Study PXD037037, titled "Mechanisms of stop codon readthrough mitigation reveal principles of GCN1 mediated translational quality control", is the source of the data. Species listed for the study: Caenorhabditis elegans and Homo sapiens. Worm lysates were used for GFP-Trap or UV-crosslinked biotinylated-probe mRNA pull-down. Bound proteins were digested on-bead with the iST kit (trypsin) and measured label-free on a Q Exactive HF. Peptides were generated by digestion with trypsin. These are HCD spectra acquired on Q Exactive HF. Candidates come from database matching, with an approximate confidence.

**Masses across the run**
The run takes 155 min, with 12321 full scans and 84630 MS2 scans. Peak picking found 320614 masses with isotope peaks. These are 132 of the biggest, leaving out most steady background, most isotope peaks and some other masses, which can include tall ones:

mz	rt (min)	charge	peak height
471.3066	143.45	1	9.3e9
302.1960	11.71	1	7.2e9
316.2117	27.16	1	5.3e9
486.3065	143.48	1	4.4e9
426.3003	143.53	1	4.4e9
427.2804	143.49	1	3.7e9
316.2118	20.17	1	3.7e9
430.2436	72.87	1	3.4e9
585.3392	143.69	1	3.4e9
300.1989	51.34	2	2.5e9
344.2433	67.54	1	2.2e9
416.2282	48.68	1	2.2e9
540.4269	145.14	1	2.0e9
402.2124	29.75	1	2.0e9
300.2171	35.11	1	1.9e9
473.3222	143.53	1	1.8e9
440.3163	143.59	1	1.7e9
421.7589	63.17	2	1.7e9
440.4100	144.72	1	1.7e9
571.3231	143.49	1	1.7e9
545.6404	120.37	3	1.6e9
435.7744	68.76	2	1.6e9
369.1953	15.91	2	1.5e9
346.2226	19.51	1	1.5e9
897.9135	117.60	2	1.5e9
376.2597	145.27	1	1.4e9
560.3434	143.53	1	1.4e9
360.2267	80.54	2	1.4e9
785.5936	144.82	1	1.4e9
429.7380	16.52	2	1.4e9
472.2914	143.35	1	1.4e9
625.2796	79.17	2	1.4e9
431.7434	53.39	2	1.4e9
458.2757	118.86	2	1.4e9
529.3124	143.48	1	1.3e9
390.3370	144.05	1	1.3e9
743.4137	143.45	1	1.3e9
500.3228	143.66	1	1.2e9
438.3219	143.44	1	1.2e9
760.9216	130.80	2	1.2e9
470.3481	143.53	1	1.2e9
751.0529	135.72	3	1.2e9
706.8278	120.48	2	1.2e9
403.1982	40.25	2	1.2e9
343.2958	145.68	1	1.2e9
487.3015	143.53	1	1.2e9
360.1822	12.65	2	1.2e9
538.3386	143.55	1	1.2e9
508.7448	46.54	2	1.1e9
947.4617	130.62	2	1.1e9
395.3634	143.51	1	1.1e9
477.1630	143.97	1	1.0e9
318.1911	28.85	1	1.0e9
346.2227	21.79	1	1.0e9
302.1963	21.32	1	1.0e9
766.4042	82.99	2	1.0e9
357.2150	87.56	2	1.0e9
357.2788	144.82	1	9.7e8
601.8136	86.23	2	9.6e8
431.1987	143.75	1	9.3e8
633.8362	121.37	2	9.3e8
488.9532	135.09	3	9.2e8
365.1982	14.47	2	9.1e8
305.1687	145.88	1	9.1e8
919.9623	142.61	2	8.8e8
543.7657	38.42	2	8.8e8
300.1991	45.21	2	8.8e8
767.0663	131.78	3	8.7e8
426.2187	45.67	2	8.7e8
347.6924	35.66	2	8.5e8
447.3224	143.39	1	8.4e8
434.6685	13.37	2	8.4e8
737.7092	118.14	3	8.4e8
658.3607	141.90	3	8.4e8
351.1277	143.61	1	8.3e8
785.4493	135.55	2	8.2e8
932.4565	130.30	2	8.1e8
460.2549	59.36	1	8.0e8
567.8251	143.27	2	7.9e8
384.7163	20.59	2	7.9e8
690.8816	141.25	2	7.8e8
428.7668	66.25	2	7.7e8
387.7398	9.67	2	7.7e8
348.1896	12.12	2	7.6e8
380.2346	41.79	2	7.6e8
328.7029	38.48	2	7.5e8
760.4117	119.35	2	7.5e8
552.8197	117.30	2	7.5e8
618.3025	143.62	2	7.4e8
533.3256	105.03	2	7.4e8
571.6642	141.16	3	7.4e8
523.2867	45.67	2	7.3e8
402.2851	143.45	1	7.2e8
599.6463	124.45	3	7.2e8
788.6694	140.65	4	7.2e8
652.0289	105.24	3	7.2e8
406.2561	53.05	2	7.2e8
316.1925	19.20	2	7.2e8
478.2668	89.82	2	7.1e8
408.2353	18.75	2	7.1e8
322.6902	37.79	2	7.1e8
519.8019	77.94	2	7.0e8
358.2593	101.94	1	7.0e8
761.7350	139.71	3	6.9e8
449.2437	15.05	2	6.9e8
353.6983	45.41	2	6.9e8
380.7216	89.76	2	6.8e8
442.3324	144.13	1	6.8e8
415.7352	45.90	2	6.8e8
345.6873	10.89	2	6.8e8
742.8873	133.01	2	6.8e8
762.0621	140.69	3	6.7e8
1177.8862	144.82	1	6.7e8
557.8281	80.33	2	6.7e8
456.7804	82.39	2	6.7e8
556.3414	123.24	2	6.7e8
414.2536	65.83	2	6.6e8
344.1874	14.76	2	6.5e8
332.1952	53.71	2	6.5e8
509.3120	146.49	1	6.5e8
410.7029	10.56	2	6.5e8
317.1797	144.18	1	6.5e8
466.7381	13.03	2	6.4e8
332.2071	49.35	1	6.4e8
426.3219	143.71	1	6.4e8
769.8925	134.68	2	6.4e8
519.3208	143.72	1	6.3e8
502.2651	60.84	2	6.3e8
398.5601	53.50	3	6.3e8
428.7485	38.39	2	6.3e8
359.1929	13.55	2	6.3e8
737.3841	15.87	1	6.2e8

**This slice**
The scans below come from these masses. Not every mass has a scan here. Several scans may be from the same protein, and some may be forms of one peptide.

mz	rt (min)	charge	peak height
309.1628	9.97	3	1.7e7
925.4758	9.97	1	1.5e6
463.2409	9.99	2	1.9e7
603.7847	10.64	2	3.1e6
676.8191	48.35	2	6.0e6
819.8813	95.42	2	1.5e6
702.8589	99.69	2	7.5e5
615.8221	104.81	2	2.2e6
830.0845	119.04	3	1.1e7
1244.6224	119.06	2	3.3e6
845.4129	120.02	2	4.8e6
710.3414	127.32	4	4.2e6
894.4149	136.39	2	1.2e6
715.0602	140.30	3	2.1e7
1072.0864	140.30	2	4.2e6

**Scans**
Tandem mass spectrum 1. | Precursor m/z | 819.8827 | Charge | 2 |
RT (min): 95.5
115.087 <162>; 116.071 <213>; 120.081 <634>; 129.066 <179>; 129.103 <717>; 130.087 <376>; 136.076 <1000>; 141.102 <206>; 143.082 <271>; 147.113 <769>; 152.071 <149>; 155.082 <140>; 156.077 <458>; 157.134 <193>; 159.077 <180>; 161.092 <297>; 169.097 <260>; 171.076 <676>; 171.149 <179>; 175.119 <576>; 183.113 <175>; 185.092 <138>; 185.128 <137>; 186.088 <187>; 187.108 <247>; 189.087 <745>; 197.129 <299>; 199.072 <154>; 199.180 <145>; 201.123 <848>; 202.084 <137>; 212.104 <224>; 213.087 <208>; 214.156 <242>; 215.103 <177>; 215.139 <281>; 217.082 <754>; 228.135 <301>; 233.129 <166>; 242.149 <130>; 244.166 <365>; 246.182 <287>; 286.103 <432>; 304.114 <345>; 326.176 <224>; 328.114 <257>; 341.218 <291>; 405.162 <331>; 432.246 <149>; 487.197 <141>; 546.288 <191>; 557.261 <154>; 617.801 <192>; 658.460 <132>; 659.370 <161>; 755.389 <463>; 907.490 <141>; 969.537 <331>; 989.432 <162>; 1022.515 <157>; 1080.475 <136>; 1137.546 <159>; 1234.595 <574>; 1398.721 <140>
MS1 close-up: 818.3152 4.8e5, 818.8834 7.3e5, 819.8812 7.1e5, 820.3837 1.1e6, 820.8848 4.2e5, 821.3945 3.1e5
Identified fragments:
147.113,y1
246.182,y2
432.246,y4
546.288,y5
659.370,y6
907.490,y8
1022.515,y9
1137.546,y10
1234.595,y11
617.801,y11^2
189.087,b2
304.114,b3
405.162,b4
129.103,y1-H2O
130.087,y1-NH3
171.076,b2-H2O
286.103,b3-H2O
161.092,a2
328.114,internal PDD
120.081,F immonium
Sequences that fit:
1. STDTPDDTFLNADVK [99%]
Protein: C2H2-type domain-containing protein (CELE_Y105E8A.21, Q9NEX6)

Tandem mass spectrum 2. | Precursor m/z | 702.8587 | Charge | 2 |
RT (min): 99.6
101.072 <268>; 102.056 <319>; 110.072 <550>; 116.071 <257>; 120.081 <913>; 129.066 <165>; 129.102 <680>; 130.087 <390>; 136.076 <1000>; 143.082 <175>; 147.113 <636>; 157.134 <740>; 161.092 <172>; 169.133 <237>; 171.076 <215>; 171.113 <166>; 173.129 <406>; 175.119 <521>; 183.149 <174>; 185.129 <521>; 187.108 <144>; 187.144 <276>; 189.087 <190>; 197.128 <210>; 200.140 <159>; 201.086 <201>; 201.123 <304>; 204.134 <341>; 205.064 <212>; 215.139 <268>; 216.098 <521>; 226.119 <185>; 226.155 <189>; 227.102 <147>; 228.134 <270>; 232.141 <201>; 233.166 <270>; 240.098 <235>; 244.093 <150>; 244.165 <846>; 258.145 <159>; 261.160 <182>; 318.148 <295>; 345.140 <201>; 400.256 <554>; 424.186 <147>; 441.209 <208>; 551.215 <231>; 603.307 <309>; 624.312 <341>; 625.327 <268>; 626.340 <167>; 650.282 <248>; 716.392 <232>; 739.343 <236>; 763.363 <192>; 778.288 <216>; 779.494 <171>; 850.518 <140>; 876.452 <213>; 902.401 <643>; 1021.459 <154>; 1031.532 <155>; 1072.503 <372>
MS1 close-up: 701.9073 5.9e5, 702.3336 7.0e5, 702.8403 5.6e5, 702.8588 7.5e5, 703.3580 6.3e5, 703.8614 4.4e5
Identified fragments:
147.113,y1
551.215,y4
650.282,y5
763.363,y6
876.452,y7
216.098,b2
345.140,b3
129.102,y1-H2O
130.087,y1-NH3
258.145,y2-H2O
102.056,E immonium
Sequences that fit:
1. TNEALLIVC[+57.0215]DEK [99%]
Protein: NADAR domain-containing protein (sna-3, Q9GYR5)

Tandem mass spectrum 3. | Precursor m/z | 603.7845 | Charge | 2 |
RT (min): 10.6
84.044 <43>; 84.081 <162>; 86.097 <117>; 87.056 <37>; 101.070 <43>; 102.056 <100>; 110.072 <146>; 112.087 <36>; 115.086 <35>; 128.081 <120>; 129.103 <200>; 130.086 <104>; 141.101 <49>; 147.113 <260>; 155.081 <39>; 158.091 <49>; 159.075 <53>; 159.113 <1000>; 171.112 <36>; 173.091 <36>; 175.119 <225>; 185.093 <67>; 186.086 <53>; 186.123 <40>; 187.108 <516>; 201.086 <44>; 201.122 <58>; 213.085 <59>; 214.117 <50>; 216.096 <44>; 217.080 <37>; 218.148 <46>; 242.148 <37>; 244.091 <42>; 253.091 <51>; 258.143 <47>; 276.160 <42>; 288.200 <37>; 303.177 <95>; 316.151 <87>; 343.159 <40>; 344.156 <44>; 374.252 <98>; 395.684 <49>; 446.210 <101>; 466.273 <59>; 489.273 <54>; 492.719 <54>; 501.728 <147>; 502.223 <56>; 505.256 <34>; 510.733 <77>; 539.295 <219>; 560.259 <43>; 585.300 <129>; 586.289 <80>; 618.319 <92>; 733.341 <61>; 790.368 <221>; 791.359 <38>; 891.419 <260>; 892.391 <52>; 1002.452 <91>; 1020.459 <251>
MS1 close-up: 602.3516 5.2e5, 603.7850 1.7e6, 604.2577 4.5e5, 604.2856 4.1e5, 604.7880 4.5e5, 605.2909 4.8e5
Identified fragments:
147.113,y1
218.148,y2
374.252,y3
489.273,y4
618.319,y5
733.341,y6
790.368,y7
395.684,y7^2
891.419,y8
446.210,y8^2
1020.459,y9
510.733,y9^2
560.259,y10^2
187.108,b2
316.151,b3
129.103,y1-H2O
130.086,y1-NH3
201.122,y2-NH3
1002.452,y9-H2O
501.728,y9-H2O^2
502.223,y9-NH3^2
159.113,a2
159.075,internal TG
84.044,E-H2O immonium
84.081,K-NH3 immonium
102.056,E immonium
112.087,R-NH3 immonium
Sequences that fit:
1. SVETGDEDRAK [99%]
Protein: Protein HGH1 homolog (CELE_Y54H5A.2, Q9BL64)

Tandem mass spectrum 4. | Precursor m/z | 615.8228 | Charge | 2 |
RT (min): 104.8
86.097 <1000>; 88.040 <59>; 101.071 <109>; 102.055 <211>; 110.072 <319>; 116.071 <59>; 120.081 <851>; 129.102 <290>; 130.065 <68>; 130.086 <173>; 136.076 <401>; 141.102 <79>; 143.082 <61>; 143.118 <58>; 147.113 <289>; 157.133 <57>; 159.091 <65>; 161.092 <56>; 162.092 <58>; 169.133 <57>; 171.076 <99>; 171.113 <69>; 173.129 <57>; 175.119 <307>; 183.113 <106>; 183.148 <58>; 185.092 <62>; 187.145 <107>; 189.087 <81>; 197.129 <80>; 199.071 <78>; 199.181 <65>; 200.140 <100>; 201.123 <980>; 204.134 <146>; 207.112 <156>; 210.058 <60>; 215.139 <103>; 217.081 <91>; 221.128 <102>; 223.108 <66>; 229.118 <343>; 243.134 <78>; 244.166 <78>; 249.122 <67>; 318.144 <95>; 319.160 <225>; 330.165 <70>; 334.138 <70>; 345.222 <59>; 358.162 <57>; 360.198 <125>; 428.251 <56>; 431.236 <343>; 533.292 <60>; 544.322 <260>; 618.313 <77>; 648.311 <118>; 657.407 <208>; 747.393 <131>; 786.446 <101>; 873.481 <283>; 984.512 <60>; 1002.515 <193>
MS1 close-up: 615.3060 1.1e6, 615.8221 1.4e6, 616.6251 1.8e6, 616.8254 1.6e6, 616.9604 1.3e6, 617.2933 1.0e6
Identified fragments:
175.119,y1
360.198,y3
431.236,y4
544.322,y5
657.407,y6
786.446,y7
873.481,y8
1002.515,y9
229.118,b2
358.162,b3
984.512,y9-H2O
88.040,a1
201.123,a2
330.165,a3
189.087,internal ES-CO
199.071,internal ES-H2O
215.139,internal LE-CO
217.081,internal ES
243.134,internal LE
86.097,L/I immonium
101.071,Q immonium
102.055,E immonium
Sequences that fit:
1. DLESELIAGQR [99%]
Protein: Serine/threonine-protein kinase PRP4 homolog (prpf-4, Q19727)

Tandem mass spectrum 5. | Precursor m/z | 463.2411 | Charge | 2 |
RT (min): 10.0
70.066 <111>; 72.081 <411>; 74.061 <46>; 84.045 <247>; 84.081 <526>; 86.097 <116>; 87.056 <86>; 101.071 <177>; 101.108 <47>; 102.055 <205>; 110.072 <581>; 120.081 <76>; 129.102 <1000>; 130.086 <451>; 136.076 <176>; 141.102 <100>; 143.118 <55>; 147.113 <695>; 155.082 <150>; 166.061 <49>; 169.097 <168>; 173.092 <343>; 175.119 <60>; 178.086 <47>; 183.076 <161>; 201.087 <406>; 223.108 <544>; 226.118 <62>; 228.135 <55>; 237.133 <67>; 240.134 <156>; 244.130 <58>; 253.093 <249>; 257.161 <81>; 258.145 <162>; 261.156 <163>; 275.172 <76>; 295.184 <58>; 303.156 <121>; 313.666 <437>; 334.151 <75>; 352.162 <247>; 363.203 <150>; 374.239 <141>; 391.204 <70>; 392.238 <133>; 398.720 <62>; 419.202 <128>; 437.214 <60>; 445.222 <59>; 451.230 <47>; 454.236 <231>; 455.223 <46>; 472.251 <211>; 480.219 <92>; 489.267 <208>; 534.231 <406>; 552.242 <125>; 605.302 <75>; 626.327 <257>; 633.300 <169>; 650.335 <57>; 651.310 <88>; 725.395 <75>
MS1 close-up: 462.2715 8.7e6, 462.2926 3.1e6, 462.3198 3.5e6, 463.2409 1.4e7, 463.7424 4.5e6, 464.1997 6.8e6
Identified fragments:
147.113,y1
275.172,y2
374.239,y3
489.267,y4
626.327,y5
313.666,y5^2
725.395,y6
363.203,y6^2
398.720,y7^2
201.087,b2
437.214,b4
552.242,b5
651.310,b6
129.102,y1-H2O
130.086,y1-NH3
257.161,y2-H2O
258.145,y2-NH3
183.076,b2-H2O
419.202,b4-H2O
534.231,b5-H2O
633.300,b6-H2O
102.055,a1
173.092,a2
454.236,p-H2O^2
228.135,internal VQ
237.133,internal VH
253.093,internal HD
352.162,internal VHD
451.230,internal VHDV
480.219,internal HDVQ
72.081,V immonium
84.045,E-H2O immonium
84.081,K-NH3 immonium
101.071,Q immonium
101.108,K immonium
110.072,H immonium
Sequences that fit:
1. EAVHDVQK [99%]
Protein: Protein tfg-1 (tfg-1, Q9U1W1)

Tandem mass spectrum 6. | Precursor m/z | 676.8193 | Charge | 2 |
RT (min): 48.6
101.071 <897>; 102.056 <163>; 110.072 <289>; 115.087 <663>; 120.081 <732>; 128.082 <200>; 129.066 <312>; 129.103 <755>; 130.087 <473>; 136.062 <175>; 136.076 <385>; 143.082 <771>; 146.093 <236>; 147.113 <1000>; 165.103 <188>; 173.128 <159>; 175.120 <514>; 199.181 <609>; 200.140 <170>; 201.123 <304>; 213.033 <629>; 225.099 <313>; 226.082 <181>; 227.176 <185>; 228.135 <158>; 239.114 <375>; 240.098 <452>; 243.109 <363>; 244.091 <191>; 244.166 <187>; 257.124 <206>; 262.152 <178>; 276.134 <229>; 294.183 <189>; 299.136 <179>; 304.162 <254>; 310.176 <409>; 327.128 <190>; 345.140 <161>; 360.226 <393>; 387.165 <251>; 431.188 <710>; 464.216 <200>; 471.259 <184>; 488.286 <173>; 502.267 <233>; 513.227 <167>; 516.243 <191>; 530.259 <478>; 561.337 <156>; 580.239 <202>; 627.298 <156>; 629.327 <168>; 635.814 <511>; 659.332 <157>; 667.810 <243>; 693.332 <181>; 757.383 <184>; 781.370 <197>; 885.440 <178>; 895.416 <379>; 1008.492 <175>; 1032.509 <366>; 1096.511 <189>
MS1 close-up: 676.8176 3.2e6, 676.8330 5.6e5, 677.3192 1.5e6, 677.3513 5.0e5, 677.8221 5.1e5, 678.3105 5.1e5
Identified fragments:
147.113,y1
310.176,y2
781.370,y6
895.416,y7
1008.492,y8
143.082,b2
345.140,b4
129.103,y1-H2O
130.087,y1-NH3
327.128,b4-H2O
115.087,a2
667.810,p-H2O^2
101.071,Q immonium
102.056,E immonium
136.076,Y immonium
Sequences that fit:
1. AASDLNDQEVYK [99%]
Protein: Phenylalanine--tRNA ligase beta subunit (fars-3, Q19713)

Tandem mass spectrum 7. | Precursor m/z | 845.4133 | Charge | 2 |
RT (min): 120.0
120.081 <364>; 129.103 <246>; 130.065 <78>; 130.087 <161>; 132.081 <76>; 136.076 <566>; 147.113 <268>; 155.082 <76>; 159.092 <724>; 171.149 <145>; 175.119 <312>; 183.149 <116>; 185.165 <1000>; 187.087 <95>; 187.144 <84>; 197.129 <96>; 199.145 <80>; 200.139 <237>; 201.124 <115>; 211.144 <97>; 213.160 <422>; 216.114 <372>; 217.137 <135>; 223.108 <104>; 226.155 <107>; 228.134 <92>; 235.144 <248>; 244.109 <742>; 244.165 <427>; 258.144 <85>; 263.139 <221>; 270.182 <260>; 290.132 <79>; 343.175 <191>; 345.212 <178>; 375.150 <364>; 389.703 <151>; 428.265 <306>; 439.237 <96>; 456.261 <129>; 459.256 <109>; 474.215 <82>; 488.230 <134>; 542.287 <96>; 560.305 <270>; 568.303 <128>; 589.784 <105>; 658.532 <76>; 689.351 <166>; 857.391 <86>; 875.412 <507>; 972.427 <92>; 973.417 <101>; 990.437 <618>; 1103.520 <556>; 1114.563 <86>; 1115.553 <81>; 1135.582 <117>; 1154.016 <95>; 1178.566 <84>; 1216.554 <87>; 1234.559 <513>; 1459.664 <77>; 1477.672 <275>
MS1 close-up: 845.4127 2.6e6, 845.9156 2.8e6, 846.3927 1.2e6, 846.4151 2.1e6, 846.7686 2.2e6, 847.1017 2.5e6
Identified fragments:
147.113,y1
244.165,y2
345.212,y3
459.256,y4
560.305,y5
689.351,y6
875.412,y8
990.437,y9
1103.520,y10
1234.559,y11
1477.672,y13
213.160,b2
270.182,b3
456.261,b4
129.103,y1-H2O
130.087,y1-NH3
226.155,y2-H2O
857.391,y8-H2O
972.427,y9-H2O
973.417,y9-NH3
1216.554,y11-H2O
1459.664,y13-H2O
185.165,a2
428.265,a4
216.114,internal GW-CO
244.109,internal GW
343.175,internal VGW
375.150,internal GWM
474.215,internal VGWM
488.230,internal GWML
159.092,W immonium
Sequences that fit:
1. LVGWMLDGEETNTPK [99%]
Protein: NADAR domain-containing protein (sna-3, Q9GYR5)

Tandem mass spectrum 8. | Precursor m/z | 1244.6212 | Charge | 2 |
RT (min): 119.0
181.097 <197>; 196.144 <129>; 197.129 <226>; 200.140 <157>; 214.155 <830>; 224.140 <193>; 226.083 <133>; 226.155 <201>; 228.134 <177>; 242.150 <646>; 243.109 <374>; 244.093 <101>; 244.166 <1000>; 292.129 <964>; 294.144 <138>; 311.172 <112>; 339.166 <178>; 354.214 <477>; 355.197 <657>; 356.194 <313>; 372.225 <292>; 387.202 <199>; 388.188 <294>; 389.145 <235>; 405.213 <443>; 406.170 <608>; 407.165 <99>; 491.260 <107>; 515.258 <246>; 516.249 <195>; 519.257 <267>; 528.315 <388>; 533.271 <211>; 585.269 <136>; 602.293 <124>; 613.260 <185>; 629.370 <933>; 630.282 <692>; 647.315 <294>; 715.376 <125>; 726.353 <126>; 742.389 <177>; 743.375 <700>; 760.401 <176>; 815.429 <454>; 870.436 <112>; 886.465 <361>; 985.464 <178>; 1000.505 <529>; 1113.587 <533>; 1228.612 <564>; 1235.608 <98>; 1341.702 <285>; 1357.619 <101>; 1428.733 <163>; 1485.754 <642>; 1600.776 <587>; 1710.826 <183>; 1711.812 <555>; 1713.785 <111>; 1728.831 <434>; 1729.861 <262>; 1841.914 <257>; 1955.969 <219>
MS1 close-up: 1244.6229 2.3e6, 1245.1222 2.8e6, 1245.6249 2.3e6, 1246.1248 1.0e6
Identified fragments:
244.166,y2
372.225,y3
528.315,y5
629.370,y6
815.429,y8
886.465,y9
1000.505,y10
1113.587,y11
1228.612,y12
1341.702,y13
1428.733,y14
1485.754,y15
743.375,y15^2
1600.776,y16
1728.831,y17
1841.914,y18
1955.969,y19
242.150,b2
405.213,b3
533.271,b4
647.315,b5
760.401,b6
226.155,y2-H2O
354.214,y3-H2O
355.197,y3-NH3
1710.826,y17-H2O
1711.812,y17-NH3
224.140,b2-H2O
387.202,b3-H2O
388.188,b3-NH3
515.258,b4-H2O
516.249,b4-NH3
630.282,b5-NH3
742.389,b6-H2O
870.436,b7-H2O
985.464,b8-H2O
1357.619,b12-H2O
214.155,a2
1235.608,p-H2O^2
200.140,internal NI-CO
228.134,internal NI
243.109,internal QN
244.093,internal QD
292.129,internal YQ
356.194,internal QNI
406.170,internal YQN
519.257,internal IYQN
Sequences that fit:
1. QIYQNIQDGSLDLNAADTGVQPK [99%]
Protein: Ras-related protein Rab-14 (rab-14, Q93874)

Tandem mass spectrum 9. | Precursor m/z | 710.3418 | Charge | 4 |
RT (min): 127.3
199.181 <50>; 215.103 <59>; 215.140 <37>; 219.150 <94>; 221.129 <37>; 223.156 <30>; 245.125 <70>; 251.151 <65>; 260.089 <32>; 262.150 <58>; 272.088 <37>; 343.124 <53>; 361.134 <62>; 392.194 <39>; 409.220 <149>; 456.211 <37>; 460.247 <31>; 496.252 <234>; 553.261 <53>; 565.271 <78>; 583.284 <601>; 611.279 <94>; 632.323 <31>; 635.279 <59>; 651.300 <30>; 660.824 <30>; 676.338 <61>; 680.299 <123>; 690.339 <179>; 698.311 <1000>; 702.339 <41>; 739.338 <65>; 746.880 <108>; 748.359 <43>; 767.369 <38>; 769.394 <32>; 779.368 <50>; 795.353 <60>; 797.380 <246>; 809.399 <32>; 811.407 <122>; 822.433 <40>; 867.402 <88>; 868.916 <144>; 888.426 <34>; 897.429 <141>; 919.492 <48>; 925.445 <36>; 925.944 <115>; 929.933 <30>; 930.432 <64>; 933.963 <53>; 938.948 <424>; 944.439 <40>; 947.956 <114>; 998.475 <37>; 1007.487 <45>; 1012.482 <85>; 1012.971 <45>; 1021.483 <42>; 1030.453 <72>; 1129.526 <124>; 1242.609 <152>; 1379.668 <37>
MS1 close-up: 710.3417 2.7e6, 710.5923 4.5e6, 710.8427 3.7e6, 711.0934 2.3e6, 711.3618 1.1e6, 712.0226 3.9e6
Identified fragments:
262.150,y2
409.220,y3
496.252,y4
583.284,y5
698.311,y6
797.380,y7
944.439,y8
260.089,b3
361.134,b4
611.279,b6
739.338,b7
867.402,b8
1030.453,b9
1129.526,b10
565.271,b10^2
1242.609,b11
1379.668,b12
690.339,b12^2
746.880,b13^2
811.407,b14^2
868.916,b15^2
897.429,b16^2
947.956,b17^2
1021.483,b18^2
245.125,y2-NH3
392.194,y3-NH3
680.299,y6-H2O
779.368,y7-H2O
343.124,b4-H2O
456.211,b5-H2O
888.426,b16-H2O^2
938.948,b17-H2O^2
1012.482,b18-H2O^2
1012.971,b18-NH3^2
215.103,internal VD
215.140,internal TI
223.156,internal IH-CO
251.151,internal IH
Sequences that fit:
1. SGDTIHQQYVLHLEDGTFVDSSFSR [99%]
Protein: peptidylprolyl isomerase (fkb-5, Q95Q60)

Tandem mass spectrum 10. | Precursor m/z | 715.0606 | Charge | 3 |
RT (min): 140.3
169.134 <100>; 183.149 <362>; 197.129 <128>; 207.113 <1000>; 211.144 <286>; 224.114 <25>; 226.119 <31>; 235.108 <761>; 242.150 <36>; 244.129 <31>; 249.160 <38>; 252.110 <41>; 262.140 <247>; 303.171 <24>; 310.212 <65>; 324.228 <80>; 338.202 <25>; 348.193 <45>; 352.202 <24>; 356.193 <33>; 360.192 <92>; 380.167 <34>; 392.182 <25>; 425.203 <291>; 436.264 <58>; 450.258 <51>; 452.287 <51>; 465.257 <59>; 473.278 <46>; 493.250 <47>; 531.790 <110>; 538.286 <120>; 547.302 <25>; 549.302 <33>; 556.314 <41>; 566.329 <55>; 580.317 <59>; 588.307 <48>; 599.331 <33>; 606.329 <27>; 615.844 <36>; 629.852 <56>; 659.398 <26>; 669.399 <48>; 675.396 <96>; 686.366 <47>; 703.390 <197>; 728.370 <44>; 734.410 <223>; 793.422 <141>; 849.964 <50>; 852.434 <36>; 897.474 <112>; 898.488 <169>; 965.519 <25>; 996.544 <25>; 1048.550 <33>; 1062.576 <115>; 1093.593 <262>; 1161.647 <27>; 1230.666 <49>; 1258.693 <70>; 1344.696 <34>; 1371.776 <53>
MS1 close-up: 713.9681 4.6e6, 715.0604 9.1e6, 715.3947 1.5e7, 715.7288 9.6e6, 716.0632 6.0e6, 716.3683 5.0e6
Identified fragments:
262.140,y2
425.203,y3
538.286,y4
734.410,y6
897.474,y7
996.544,y8
1093.593,y9
547.302,y9^2
1344.696,y11
793.422,y13^2
849.964,y14^2
898.488,y15^2
599.331,y15^3
235.108,b2
348.193,b3
244.129,y2-H2O
728.370,y12-NH3^2
207.113,a2
169.134,internal PV-CO
183.149,internal LP-CO
197.129,internal PV
211.144,internal LP
224.114,internal NH-CO
242.150,internal IQ
252.110,internal NH
310.212,internal PVI
324.228,internal LPI
356.193,internal IQN
360.192,internal PVY
380.167,internal QNH
392.182,internal IYD
452.287,internal PIIQ
473.278,internal YPVI
493.250,internal IQNH
556.314,internal PVYPV
566.329,internal PIIQN
588.307,internal PVIYD
669.399,internal PVYPVI
703.390,internal PIIQNH
Sequences that fit:
1. AYLPIIQNHPVYPVIYDK [99%]
Protein: Phenylalanine--tRNA ligase beta subunit (fars-3, Q19713)

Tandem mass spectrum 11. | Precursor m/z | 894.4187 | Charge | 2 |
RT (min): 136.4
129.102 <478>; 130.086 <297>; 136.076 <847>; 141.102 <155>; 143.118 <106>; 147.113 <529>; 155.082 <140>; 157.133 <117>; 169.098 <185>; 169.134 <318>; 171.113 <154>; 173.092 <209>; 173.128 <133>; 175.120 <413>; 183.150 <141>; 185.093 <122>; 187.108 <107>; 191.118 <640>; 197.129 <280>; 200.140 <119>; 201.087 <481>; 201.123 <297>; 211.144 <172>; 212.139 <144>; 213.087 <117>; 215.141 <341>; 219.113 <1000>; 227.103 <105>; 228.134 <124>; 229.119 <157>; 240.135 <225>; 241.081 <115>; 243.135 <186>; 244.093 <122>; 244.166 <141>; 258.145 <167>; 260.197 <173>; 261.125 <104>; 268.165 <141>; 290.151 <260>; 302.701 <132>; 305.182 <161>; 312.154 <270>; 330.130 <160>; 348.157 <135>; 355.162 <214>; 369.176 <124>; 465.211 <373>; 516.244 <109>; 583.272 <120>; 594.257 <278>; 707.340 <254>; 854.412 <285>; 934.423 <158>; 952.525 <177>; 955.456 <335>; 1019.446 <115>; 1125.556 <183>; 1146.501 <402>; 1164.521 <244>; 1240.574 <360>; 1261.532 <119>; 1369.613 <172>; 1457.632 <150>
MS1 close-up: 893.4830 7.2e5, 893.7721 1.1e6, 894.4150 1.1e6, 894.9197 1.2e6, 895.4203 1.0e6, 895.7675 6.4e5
Identified fragments:
147.113,y1
305.182,y3
465.211,y4
594.257,y5
707.340,y6
854.412,y7
955.456,y8
1125.556,y10
219.113,b2
290.151,b3
934.423,b9
129.102,y1-H2O
130.086,y1-NH3
200.140,y2-H2O
201.123,y2-NH3
191.118,a2
330.130,internal AEE
348.157,internal FAE
Sequences that fit:
1. AFAEEN[+0.9840]GLTFLEC[+57.0215]SAK [90%]
Protein: Ras-related protein Rab-14 (rab-14, Q93874)

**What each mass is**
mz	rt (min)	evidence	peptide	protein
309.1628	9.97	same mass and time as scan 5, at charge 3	EAVHDVQK	tfg-1
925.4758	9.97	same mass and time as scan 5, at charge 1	EAVHDVQK	tfg-1
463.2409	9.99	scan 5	EAVHDVQK	tfg-1
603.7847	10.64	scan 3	SVETGDEDRAK	Protein HGH1 homolog (Q9BL64)
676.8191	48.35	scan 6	AASDLNDQEVYK	fars-3
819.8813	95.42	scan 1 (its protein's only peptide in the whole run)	STDTPDDTFLNADVK	C2H2-type domain-containing protein (Q9NEX6) (rests on one peptide)
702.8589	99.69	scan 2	TNEALLIVC[+57.0215]DEK	sna-3
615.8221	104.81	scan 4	DLESELIAGQR	prpf-4
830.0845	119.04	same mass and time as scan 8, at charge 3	QIYQNIQDGSLDLNAADTGVQPK	rab-14
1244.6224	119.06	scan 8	QIYQNIQDGSLDLNAADTGVQPK	rab-14
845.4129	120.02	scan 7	LVGWMLDGEETNTPK	sna-3
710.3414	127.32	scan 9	SGDTIHQQYVLHLEDGTFVDSSFSR	fkb-5
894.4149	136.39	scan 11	AFAEEN[+0.9840]GLTFLEC[+57.0215]SAK	rab-14
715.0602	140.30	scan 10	AYLPIIQNHPVYPVIYDK	fars-3
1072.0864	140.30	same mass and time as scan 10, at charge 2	AYLPIIQNHPVYPVIYDK	fars-3

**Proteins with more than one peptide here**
- Scans 2 and 7: 2 peptides of NADAR domain-containing protein (sna-3, Q9GYR5). These scans cover residues 118-129 and 369-383 of its 937 residues.
- Scans 6 and 10: 2 peptides of Phenylalanine--tRNA ligase beta subunit (fars-3, Q19713). These scans cover residues 53-64 and 210-227 of its 591 residues.
- Scans 8 and 11: 2 peptides of Ras-related protein Rab-14 (rab-14, Q93874). These scans cover residues 141-156 and 171-193 of its 210 residues.